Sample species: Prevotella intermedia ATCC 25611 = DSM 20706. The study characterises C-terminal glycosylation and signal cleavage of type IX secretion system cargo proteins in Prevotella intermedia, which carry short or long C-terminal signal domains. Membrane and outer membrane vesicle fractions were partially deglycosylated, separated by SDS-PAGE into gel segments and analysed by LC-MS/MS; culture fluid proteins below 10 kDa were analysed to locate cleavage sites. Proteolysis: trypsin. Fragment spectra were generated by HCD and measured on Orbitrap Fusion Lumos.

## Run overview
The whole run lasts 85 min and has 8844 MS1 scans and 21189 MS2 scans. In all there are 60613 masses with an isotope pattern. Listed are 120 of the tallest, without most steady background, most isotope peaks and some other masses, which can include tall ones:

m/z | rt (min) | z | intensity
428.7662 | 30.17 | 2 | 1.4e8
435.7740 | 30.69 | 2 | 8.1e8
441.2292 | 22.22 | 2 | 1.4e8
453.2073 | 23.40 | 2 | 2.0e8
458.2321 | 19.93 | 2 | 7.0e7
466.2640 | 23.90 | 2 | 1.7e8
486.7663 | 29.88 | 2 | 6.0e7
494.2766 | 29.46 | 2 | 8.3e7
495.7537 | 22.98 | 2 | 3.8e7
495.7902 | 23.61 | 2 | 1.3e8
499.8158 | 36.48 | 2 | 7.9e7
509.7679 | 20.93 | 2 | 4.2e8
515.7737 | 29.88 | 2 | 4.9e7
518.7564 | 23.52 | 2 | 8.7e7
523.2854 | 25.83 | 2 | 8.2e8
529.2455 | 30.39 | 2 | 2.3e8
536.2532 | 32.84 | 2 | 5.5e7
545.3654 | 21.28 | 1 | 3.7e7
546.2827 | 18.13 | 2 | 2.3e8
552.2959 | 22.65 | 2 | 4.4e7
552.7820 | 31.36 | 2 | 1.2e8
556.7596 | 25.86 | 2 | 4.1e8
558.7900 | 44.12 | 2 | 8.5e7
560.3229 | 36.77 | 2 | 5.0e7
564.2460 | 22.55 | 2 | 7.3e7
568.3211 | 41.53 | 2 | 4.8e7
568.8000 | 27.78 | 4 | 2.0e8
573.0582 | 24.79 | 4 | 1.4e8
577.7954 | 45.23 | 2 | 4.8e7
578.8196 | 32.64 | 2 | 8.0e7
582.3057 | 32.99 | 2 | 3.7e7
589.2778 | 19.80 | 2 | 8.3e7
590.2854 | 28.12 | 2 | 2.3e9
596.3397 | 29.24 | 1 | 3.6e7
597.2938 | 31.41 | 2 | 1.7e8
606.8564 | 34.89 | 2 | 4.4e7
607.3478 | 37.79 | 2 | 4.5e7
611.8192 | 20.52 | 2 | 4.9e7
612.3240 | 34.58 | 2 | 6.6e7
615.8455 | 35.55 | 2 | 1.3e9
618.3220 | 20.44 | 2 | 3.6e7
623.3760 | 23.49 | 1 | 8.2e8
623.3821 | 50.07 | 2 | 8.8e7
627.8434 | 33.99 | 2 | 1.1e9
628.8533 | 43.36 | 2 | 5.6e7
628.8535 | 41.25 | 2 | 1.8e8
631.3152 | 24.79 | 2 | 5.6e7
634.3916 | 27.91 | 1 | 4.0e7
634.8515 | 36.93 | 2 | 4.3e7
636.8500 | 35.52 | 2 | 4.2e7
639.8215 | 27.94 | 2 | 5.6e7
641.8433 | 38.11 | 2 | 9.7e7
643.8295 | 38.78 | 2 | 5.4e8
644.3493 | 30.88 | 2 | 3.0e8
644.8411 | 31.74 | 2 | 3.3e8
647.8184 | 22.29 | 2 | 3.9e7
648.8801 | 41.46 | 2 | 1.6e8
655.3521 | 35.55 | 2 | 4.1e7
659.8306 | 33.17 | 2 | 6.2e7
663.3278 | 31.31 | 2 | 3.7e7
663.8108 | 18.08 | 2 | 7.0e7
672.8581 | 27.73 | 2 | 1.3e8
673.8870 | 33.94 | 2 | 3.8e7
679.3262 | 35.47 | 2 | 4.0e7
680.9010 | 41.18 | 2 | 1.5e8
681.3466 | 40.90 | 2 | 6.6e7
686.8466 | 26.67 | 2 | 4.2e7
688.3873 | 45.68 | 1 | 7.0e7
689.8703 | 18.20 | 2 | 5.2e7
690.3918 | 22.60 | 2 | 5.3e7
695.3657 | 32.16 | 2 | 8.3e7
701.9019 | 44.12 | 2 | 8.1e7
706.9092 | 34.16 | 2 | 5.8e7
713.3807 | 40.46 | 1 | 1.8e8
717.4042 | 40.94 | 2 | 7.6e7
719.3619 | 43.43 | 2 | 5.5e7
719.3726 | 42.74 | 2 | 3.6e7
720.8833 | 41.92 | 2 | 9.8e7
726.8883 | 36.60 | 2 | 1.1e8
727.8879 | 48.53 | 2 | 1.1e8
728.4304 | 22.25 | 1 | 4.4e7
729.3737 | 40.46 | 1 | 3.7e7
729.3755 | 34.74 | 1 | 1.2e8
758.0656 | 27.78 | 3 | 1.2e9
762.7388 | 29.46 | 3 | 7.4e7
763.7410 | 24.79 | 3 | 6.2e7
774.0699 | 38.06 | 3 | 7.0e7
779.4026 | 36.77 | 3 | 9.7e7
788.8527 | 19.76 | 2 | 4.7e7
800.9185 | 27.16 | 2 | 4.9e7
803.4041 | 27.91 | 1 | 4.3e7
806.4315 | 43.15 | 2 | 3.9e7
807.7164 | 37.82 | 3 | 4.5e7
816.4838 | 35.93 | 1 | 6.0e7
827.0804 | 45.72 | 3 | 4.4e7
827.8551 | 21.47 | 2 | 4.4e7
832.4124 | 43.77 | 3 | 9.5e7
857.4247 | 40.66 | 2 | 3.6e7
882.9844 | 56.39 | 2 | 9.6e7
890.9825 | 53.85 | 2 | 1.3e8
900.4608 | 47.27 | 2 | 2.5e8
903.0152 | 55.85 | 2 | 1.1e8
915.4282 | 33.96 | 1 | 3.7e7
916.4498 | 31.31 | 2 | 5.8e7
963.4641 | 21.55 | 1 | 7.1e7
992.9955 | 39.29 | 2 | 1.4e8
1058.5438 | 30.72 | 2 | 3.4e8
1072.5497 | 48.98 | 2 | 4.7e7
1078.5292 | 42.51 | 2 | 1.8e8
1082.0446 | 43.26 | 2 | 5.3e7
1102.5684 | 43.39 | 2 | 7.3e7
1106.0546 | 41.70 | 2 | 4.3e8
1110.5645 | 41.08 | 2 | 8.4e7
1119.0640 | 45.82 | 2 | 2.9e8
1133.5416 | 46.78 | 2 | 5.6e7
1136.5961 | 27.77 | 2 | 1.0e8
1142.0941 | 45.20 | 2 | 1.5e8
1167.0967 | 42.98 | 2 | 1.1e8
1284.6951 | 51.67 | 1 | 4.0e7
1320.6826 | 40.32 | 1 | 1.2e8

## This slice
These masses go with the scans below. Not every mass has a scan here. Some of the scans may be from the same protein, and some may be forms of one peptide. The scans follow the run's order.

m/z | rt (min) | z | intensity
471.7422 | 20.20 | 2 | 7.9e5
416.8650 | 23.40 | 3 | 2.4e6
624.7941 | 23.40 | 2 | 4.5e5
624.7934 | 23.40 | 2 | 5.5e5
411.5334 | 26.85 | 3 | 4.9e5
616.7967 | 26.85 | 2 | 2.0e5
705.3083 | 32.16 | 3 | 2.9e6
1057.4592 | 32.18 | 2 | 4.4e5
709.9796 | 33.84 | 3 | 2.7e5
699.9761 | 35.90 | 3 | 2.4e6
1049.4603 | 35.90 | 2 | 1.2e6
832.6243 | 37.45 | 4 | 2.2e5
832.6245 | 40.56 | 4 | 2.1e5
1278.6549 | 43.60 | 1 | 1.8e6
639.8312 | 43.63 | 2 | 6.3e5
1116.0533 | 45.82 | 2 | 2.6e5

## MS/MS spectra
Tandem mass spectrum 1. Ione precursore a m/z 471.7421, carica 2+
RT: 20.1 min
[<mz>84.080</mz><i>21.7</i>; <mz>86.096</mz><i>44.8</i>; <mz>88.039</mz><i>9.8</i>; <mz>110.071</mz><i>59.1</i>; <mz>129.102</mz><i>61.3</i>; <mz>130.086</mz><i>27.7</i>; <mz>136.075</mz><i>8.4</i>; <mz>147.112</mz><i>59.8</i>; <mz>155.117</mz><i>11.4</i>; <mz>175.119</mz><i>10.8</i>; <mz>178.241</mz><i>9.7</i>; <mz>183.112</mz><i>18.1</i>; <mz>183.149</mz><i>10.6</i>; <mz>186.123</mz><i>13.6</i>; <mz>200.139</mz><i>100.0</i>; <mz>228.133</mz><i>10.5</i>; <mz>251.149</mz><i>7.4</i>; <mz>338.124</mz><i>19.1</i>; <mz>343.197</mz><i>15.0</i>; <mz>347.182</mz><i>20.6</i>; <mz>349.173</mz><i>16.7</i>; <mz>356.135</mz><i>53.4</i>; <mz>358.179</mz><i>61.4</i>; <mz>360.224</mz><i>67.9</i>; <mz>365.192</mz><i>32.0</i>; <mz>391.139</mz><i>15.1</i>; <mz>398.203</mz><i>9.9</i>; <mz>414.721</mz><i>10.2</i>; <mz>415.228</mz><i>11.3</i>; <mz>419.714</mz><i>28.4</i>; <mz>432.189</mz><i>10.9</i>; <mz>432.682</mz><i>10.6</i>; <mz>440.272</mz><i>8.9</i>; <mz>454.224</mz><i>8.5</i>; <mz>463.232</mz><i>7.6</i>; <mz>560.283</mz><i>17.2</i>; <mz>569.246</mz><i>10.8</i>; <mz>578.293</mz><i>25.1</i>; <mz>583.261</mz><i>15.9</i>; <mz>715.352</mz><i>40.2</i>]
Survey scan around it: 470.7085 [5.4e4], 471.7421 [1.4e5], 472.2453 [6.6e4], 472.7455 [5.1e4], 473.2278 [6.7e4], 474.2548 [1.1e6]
Sequence: NLHW(+31.99)NVK - 90%
Source protein: DNA starvation/stationary phase protection protein (CTM58_00960, A0A2G9IG00)
Identified fragments: 200.139 a2, 360.224 y3, 358.179 y5++, 129.102 y1-H2O, 147.112 y1, 110.071 imm. H, 356.135 internal-HW(+31.99), 86.096 imm. L/I, 715.352 y5, 365.192 b3, 130.086 y1-NH3, 578.293 y4, 84.080 imm. K-NH3, 347.182 b3-H2O, 560.283 y4-H2O, 583.261 b4, 343.197 y3-NH3, 432.189 internal-W(+31.99)NV, 569.246 internal-HW(+31.99)NV, 228.133 b2, 414.721 y6++, 463.232 precursor-NH3++, 251.149 internal-LH

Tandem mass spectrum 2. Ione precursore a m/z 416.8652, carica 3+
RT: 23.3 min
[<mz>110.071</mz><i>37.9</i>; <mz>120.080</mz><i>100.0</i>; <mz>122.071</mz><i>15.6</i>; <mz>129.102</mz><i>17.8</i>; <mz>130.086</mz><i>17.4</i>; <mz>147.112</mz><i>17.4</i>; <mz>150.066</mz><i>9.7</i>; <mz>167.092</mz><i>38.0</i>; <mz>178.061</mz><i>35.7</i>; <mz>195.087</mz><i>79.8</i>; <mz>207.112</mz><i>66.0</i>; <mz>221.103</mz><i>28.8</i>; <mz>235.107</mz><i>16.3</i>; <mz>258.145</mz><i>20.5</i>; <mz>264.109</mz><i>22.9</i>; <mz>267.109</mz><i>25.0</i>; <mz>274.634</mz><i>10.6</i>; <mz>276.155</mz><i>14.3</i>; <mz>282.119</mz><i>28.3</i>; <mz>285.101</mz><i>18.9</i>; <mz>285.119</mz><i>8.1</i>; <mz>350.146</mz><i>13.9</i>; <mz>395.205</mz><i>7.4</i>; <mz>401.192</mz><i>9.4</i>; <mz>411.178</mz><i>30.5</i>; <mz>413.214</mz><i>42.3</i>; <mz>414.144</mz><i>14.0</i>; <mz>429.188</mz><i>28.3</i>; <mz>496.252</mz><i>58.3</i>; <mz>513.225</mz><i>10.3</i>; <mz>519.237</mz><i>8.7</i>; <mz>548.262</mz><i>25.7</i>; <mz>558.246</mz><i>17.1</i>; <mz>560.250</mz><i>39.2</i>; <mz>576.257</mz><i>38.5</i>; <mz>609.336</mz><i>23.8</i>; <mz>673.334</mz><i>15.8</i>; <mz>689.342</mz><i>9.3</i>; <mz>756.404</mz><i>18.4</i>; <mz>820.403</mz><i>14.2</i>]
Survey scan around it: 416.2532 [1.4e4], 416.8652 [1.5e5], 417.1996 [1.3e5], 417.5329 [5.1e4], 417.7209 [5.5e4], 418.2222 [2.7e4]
Sequence: GHSFFIM(+15.99)HEK - 99%
Source protein: DNA starvation/stationary phase protection protein (CTM58_00960, A0A2G9IG00)
Identified fragments: 120.080 imm. F, 195.087 b2, 207.112 y3++, 496.252 y4-CH4SO, 413.214 y3, 560.250 y4, 576.257 b5, 167.092 a2, 110.071 imm. H, 411.178 b4-H2O, 282.119 b3, 429.188 b4, 548.262 a5, 267.109 internal-HE, 609.336 y5-CH4SO, 264.109 b3-H2O, 258.145 y2-H2O, 285.101 internal-M(+15.99)H, 756.404 y6-CH4SO, 129.102 y1-H2O, 147.112 y1, 130.086 y1-NH3, 558.246 b5-H2O, 235.107 internal-SF, 673.334 y5, 276.155 y2, 820.403 y6, 414.144 internal-M(+15.99)HE, 401.192 a4, 689.342 b6, 519.237 y8-NH3++, 395.205 y3-H2O

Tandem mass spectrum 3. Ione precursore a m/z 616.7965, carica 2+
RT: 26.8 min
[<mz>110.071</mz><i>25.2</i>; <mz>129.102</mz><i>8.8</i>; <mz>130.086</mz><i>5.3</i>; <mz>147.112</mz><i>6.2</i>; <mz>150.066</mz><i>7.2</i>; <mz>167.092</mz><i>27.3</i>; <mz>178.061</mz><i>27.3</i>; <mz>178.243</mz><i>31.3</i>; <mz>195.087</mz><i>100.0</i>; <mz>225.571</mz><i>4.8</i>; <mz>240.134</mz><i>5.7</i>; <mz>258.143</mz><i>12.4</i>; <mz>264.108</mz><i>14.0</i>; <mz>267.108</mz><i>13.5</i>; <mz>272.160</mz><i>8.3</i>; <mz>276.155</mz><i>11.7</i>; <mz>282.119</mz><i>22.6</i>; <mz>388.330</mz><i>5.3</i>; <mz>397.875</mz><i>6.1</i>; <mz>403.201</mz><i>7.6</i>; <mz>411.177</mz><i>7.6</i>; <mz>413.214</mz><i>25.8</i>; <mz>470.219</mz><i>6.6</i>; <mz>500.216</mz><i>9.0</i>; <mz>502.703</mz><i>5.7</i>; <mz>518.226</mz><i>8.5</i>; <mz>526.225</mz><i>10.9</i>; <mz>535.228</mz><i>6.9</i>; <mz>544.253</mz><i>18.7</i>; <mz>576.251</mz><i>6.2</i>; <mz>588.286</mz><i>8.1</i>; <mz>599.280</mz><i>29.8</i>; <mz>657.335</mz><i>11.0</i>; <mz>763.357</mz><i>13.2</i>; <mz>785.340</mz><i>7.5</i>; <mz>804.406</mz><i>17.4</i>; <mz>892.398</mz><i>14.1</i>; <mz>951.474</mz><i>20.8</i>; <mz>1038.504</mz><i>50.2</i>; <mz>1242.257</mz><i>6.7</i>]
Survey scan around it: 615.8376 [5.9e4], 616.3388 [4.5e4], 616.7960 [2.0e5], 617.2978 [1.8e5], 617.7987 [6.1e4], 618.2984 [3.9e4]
Compared with scan 2, this peptide measures about 16.00 Da lighter. The peaks in common include that scan's b2, b3, b5, y1, y2 and y3. Moved by the same mass: that scan's y4 to 544.253, y5 to 657.335, y6 to 804.406.
Sequence: GHSFFIMHEK - 99%
Source protein: DNA starvation/stationary phase protection protein (CTM58_00960, A0A2G9IG00)
Identified fragments: 195.087 b2, 1038.504 y8, 167.092 a2, 413.214 y3, 110.071 imm. H, 282.119 b3, 951.474 y7, 544.253 y4, 804.406 y6, 264.108 b3-H2O, 267.108 internal-HE, 258.143 y2-H2O, 276.155 y2, 657.335 y5, 129.102 y1-H2O, 588.286 y9++, 411.177 b4-H2O, 470.219 b8-H2O++, 576.251 b5, 147.112 y1, 130.086 y1-NH3

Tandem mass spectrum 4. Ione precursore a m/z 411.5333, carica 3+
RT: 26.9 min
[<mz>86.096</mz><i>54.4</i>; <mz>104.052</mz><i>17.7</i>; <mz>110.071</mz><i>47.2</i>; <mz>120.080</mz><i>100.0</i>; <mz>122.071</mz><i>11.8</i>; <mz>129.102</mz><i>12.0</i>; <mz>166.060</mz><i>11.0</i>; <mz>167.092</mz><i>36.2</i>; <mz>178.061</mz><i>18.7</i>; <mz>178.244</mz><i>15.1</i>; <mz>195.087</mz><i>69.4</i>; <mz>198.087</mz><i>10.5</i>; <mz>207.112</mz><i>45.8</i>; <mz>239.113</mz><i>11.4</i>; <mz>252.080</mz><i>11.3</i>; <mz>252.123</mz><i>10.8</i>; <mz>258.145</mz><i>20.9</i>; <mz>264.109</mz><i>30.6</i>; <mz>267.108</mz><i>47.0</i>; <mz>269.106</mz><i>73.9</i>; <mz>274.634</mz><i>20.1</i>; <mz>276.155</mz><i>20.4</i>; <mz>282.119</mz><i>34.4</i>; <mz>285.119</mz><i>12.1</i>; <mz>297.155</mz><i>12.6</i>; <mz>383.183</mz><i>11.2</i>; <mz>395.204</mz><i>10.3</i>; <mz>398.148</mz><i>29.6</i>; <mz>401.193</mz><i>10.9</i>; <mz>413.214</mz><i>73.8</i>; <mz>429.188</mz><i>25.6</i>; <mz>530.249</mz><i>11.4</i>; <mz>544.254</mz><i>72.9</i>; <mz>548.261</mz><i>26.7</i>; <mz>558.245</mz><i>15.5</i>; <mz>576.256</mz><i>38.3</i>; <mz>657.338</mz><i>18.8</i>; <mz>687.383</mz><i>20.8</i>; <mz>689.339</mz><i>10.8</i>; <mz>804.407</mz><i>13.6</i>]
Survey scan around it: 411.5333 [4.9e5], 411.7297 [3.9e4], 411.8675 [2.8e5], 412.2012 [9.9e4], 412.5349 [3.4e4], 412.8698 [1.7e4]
The same neutral mass as scan 3, in a different charge state and at about the same time. Recurring here: scan 3's b2, b3, b5, y2, y3, y4, y5 and y6.
Sequence: GHSFFIMHEK - 99%
Source protein: DNA starvation/stationary phase protection protein (CTM58_00960, A0A2G9IG00)
Identified fragments: 120.080 imm. F, 269.106 internal-MH, 413.214 y3, 544.254 y4, 195.087 b2, 86.096 imm. L/I, 110.071 imm. H, 267.108 internal-HE, 207.112 y3++, 576.256 b5, 167.092 a2, 282.119 b3, 264.109 b3-H2O, 398.148 internal-MHE, 548.261 a5, 429.188 b4, 258.145 y2-H2O, 276.155 y2, 657.338 y5, 104.052 imm. M, 558.245 b5-H2O, 804.407 y6, 129.102 y1-H2O, 239.113 internal-HE-CO, 401.193 a4, 689.339 b6, 395.204 y3-H2O

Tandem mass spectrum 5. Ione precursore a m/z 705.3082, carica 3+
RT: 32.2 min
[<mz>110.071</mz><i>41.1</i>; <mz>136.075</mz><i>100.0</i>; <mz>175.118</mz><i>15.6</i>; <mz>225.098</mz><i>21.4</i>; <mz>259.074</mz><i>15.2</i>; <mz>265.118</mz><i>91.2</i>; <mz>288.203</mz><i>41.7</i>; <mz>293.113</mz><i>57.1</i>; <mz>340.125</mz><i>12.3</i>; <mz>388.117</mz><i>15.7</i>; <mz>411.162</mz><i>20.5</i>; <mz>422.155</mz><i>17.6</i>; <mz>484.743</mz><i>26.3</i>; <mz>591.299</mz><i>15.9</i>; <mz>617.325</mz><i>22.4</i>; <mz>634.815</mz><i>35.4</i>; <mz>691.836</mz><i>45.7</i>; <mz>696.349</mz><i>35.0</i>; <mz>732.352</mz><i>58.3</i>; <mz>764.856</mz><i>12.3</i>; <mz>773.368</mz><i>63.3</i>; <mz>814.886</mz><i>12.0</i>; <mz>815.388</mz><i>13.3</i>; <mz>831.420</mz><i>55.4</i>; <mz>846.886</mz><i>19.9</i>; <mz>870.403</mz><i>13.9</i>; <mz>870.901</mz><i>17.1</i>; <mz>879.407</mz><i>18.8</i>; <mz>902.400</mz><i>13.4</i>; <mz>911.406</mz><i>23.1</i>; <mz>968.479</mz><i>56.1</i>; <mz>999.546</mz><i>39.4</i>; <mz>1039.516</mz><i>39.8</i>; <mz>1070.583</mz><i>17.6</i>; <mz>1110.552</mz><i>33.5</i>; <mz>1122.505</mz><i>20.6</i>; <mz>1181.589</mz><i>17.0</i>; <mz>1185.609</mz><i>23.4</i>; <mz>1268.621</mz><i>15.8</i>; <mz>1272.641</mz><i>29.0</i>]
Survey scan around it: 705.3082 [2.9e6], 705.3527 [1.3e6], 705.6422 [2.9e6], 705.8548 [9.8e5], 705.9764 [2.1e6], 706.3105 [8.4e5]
Sequence: YEEM(+15.99)YNSAAAHVDEIAER - 99%
Source protein: DNA starvation/stationary phase protection protein (CTM58_00960, A0A2G9IG00)
Identified fragments: 136.075 imm. Y, 265.118 a2, 773.368 y14++, 732.352 y6, 293.113 b2, 968.479 y8, 831.420 y7, 691.836 y13++, 110.071 imm. H, 1039.516 y9, 634.815 y12++, 1110.552 y10, 484.743 y8++, 911.406 y16++, 617.325 y5, 846.886 y15++, 879.407 y16-CH4SO++, 422.155 b3, 1181.589 y11, 591.299 y11++, 1268.621 y12, 175.118 y1, 902.400 y16-H2O++, 815.388 y15-CH4SO++ isotope, 764.856 y14-NH3++, 814.886 y15-CH4SO++
Probably co-isolated: HSDAPSAEVIDLR (2+, m/z 705.35): 225.098 b2, 288.203 y2, 340.125 b3, 411.162 b4, 999.546 y9, 1070.583 y10, 1122.505 b11, 1185.609 y11, 1272.641 y12

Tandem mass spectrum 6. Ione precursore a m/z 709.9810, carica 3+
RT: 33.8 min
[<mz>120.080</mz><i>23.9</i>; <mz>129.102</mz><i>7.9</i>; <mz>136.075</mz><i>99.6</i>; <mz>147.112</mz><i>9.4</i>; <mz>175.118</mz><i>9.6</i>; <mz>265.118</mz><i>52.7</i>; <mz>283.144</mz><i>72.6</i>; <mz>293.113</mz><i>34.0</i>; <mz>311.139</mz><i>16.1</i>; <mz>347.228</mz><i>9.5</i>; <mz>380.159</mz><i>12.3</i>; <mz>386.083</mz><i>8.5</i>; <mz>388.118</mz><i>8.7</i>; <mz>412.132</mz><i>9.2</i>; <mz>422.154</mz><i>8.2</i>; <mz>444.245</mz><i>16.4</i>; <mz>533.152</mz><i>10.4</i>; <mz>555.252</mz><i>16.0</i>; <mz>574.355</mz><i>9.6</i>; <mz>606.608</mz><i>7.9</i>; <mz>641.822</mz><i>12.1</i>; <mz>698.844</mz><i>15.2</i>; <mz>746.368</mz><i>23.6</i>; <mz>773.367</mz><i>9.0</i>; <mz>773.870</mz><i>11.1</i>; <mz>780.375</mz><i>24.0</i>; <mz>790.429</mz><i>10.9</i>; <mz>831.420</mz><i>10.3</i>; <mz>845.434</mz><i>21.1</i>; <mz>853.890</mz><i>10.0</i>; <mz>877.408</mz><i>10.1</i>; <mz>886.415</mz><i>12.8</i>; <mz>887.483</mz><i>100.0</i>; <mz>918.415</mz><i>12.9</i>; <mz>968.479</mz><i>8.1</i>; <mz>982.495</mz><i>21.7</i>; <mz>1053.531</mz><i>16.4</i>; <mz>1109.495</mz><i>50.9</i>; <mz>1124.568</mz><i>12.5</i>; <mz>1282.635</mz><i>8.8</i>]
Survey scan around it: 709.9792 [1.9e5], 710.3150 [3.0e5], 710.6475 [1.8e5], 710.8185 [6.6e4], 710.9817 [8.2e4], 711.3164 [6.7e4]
Sequence: YEEM(+15.99)YNSAAAHVDEIAE(+14.02)R - 40% / YEEM(+15.99)YNSAAAHVDE(+14.02)IAER - 40% / YEEM(+15.99)YNSAAAHVD(+14.02)EIAER - 10%
Same sequence; the site is what is uncertain.
Source protein: DNA starvation/stationary phase protection protein (CTM58_00960, A0A2G9IG00)
Identified fragments (first sequence): 136.075 imm. Y, 265.118 a2, 293.113 b2, 780.375 y14++, 746.368 y6, 982.495 y8, 845.434 y7, 1053.531 y9, 698.844 y13++, 918.415 y16++, 886.415 y16-CH4SO++, 1124.568 y10, 641.822 y12++, 853.890 y15++, 175.118 y1, 1282.635 y12, 422.154 b3

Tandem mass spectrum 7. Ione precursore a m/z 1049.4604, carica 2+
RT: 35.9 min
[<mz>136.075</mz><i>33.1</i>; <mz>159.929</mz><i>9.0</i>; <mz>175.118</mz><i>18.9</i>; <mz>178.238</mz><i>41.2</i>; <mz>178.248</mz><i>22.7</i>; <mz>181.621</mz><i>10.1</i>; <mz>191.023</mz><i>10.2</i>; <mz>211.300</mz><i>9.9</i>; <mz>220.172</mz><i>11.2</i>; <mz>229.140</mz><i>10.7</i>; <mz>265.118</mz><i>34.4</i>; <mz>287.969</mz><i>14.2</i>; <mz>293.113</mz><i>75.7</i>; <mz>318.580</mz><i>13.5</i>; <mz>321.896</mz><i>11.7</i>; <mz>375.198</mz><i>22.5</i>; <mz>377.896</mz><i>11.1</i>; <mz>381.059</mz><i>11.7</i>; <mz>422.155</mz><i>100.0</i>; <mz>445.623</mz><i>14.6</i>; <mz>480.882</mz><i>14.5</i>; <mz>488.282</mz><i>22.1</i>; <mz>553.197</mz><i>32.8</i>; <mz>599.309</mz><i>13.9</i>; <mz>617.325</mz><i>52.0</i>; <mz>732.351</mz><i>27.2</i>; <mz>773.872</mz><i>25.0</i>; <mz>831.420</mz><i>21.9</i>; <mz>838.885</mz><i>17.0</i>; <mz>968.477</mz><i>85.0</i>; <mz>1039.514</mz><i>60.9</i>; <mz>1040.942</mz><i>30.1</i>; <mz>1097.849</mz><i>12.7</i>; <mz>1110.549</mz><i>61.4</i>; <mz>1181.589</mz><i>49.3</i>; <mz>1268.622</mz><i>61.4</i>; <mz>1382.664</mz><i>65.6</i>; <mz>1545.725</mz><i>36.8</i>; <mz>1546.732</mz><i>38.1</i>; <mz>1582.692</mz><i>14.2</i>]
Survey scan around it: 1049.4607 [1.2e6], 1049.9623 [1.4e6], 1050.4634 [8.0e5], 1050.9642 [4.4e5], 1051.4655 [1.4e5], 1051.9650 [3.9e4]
Against scan 5, the neutral mass is about 16.00 Da lighter. Recurring here: that scan's y5, y6, y7, y8, y9, y10, y11 and y12. Shifted by that mass, divided by the ion's charge: scan 5's y15++ to 838.885.
Sequence: YEEMYNSAAAHVDEIAER - 99%
Source protein: DNA starvation/stationary phase protection protein (CTM58_00960, A0A2G9IG00)
Identified fragments: 422.155 b3, 968.477 y8, 293.113 b2, 1382.664 y13, 1268.622 y12, 1110.549 y10, 1039.514 y9, 617.325 y5, 1181.589 y11, 1546.732 y14 isotope, 1545.725 y14, 265.118 a2, 136.075 imm. Y, 553.197 b4, 1040.942 precursor-NH3++, 732.351 y6, 375.198 y3, 488.282 y4, 831.420 y7, 175.118 y1, 838.885 y15++, 599.309 y5-H2O

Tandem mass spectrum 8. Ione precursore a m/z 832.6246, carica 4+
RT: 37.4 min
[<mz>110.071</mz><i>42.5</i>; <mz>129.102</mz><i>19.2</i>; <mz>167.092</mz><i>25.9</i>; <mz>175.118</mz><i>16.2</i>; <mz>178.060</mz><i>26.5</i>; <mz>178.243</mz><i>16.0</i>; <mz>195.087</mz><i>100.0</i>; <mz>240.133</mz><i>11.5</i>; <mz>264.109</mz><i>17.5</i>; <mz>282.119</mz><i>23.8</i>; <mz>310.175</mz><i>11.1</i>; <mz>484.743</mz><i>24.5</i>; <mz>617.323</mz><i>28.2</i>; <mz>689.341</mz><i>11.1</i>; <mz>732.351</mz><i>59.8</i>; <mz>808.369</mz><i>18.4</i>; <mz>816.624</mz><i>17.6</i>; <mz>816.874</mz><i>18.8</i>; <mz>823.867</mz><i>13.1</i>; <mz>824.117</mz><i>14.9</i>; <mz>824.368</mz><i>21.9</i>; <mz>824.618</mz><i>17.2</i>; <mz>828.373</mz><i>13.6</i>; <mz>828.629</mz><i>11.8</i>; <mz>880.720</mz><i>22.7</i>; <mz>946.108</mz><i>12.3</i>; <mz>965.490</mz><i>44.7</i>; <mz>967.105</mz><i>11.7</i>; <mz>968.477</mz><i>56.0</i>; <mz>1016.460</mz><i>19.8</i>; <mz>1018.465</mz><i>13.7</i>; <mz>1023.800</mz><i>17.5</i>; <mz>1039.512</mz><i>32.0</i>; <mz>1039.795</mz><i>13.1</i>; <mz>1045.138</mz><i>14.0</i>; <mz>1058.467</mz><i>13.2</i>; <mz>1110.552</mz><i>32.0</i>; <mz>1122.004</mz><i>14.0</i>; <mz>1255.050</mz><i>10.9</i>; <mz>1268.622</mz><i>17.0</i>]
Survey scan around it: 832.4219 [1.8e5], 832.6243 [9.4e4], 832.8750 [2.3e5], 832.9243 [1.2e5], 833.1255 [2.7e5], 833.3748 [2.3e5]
Against scan 5, this peptide measures about 1213.57 Da heavier. Shared peaks include that scan's y1, y5, y6, y8, y8++, y9, y10 and y12.
Sequence: GHSFFIMHEKYEEM(+15.99)YNSAAAHVDEIAER - 50% / GHSFFIM(+15.99)HEKYEEMYNSAAAHVDEIAER - 40%
Same sequence; the site is what is uncertain.
Source protein: DNA starvation/stationary phase protection protein (CTM58_00960, A0A2G9IG00)
Identified fragments (first sequence): 195.087 b2, 732.351 y6, 968.477 y8, 110.071 imm. H, 1110.552 y10, 1039.512 y9, 617.323 y5, 167.092 a2, 484.743 y8++, 282.119 b3, 816.874 precursor-CH4SO++++ isotope, 816.624 precursor-CH4SO++++, 264.109 b3-H2O, 1268.622 y12, 175.118 y1, 1045.138 y26+++, 828.373 precursor-NH3++++, 828.629 precursor-NH3++++ isotope, 967.105 y24+++, 689.341 b6

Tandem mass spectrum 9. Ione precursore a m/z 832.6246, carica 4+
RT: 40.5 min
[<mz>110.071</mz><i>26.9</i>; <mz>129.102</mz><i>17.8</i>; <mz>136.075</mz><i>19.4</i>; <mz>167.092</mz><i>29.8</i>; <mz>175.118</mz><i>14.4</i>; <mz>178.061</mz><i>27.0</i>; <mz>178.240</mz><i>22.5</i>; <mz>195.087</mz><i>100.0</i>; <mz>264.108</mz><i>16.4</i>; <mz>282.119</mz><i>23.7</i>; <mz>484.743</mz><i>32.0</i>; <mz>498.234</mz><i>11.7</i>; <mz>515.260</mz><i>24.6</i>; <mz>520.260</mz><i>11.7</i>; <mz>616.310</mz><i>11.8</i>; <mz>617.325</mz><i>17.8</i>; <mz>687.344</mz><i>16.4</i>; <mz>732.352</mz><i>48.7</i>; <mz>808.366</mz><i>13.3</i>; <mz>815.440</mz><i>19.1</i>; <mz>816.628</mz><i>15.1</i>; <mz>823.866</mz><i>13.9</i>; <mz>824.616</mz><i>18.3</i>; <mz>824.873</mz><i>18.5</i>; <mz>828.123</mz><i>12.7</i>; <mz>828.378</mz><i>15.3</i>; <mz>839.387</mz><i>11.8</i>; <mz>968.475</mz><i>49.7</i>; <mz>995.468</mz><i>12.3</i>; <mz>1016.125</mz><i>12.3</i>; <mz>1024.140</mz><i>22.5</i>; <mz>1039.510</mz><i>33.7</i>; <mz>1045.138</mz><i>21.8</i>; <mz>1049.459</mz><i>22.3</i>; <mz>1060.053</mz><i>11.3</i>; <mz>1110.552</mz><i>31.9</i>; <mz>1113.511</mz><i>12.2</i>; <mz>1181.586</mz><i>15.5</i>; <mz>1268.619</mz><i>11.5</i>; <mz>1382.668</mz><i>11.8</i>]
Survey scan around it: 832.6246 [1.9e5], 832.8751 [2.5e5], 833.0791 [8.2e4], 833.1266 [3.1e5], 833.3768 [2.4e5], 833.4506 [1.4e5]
Against scan 5, this peptide measures about 1213.57 Da heavier. Shared peaks include scan 5's y5, y6, y8, y8++, y9, y10, y11 and y12.
Sequence: GHSFFIM(+15.99)HEKYEEMYNSAAAHVDEIAER - 85%
Source protein: DNA starvation/stationary phase protection protein (CTM58_00960, A0A2G9IG00)
Identified fragments: 195.087 b2, 968.475 y8, 732.352 y6, 1039.510 y9, 484.743 y8++, 1110.552 y10, 167.092 a2, 110.071 imm. H, 282.119 b3, 1049.459 y18++, 1045.138 y26+++, 136.075 imm. Y, 617.325 y5, 264.108 b3-H2O, 1181.586 y11, 828.378 precursor-H2O++++ isotope, 816.628 precursor-CH4SO++++, 175.118 y1, 828.123 precursor-H2O++++, 1016.125 y25+++, 1113.511 y19++, 1382.668 y13, 520.260 y9++, 1268.619 y12

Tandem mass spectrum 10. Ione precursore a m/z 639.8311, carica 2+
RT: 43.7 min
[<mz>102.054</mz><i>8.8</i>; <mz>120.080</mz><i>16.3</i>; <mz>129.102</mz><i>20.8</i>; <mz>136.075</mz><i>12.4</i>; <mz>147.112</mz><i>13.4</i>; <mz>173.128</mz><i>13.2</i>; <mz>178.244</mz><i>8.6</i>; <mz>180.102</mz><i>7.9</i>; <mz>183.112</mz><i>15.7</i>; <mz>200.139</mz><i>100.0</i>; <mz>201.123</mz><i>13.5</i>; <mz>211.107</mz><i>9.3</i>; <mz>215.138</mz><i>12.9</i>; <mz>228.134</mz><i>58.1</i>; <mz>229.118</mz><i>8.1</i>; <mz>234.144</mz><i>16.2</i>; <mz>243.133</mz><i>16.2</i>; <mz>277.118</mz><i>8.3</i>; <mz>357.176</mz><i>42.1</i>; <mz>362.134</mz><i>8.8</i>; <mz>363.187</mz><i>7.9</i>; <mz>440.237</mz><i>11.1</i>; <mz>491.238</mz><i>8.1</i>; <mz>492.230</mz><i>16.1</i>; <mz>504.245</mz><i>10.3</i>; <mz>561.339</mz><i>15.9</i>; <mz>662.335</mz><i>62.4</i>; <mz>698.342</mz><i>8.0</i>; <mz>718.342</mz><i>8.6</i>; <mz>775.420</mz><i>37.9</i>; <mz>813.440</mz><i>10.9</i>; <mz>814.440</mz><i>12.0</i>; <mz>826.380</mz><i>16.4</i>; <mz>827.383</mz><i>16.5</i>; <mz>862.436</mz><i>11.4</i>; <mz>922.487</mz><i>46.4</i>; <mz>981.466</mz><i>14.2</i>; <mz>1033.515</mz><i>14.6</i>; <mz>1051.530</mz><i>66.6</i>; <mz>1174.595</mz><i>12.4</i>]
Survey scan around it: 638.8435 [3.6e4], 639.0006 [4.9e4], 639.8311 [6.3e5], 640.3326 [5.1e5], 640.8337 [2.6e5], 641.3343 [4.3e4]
Sequence: NLEFIGLEESK - 99%
Source protein: DNA starvation/stationary phase protection protein (CTM58_00960, A0A2G9IG00)
Identified fragments: 200.139 a2, 1051.530 y9, 662.335 y6, 228.134 b2, 922.487 y8, 357.176 b3, 775.420 y7, 129.102 y1-H2O, 120.080 imm. F, 234.144 y2, 243.133 internal-LE, 492.230 y4, 1033.515 y9-H2O, 147.112 y1, 215.138 internal-LE-CO, 504.245 b4, 211.107 b2-NH3, 102.054 imm. E, 277.118 internal-EF, 363.187 y3

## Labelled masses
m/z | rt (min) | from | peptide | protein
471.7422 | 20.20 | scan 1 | NLHW(+31.99)NVK | DNA starvation/stationary phase protection protein (A0A2G9IG00)
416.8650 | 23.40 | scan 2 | GHSFFIM(+15.99)HEK | DNA starvation/stationary phase protection protein (A0A2G9IG00)
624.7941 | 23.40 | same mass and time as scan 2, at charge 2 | GHSFFIM(+15.99)HEK | DNA starvation/stationary phase protection protein (A0A2G9IG00)
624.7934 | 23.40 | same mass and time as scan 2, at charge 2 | GHSFFIM(+15.99)HEK | DNA starvation/stationary phase protection protein (A0A2G9IG00)
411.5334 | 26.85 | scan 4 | GHSFFIMHEK | DNA starvation/stationary phase protection protein (A0A2G9IG00)
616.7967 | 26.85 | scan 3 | GHSFFIMHEK | DNA starvation/stationary phase protection protein (A0A2G9IG00)
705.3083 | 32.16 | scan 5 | YEEM(+15.99)YNSAAAHVDEIAER | DNA starvation/stationary phase protection protein (A0A2G9IG00)
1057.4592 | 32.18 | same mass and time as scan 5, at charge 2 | YEEM(+15.99)YNSAAAHVDEIAER | DNA starvation/stationary phase protection protein (A0A2G9IG00)
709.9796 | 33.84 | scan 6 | YEEM(+15.99)YNSAAAHVDEIAE(+14.02)R (site uncertain) | DNA starvation/stationary phase protection protein (A0A2G9IG00)
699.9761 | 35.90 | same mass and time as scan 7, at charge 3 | YEEMYNSAAAHVDEIAER | DNA starvation/stationary phase protection protein (A0A2G9IG00)
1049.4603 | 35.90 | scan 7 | YEEMYNSAAAHVDEIAER | DNA starvation/stationary phase protection protein (A0A2G9IG00)
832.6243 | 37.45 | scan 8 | GHSFFIMHEKYEEM(+15.99)YNSAAAHVDEIAER (site uncertain) | DNA starvation/stationary phase protection protein (A0A2G9IG00)
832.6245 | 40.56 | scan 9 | GHSFFIM(+15.99)HEKYEEMYNSAAAHVDEIAER | DNA starvation/stationary phase protection protein (A0A2G9IG00)
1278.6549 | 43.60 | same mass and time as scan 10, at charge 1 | NLEFIGLEESK | DNA starvation/stationary phase protection protein (A0A2G9IG00)
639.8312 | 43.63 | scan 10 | NLEFIGLEESK | DNA starvation/stationary phase protection protein (A0A2G9IG00)
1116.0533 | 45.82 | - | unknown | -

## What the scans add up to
- Scans 1, 2, 3, 4, 5, 6, 7, 8, 9 and 10: 5 peptides of DNA starvation/stationary phase protection protein (CTM58_00960, A0A2G9IG00). These scans cover residues 3-13 and 37-71 of its 169 residues.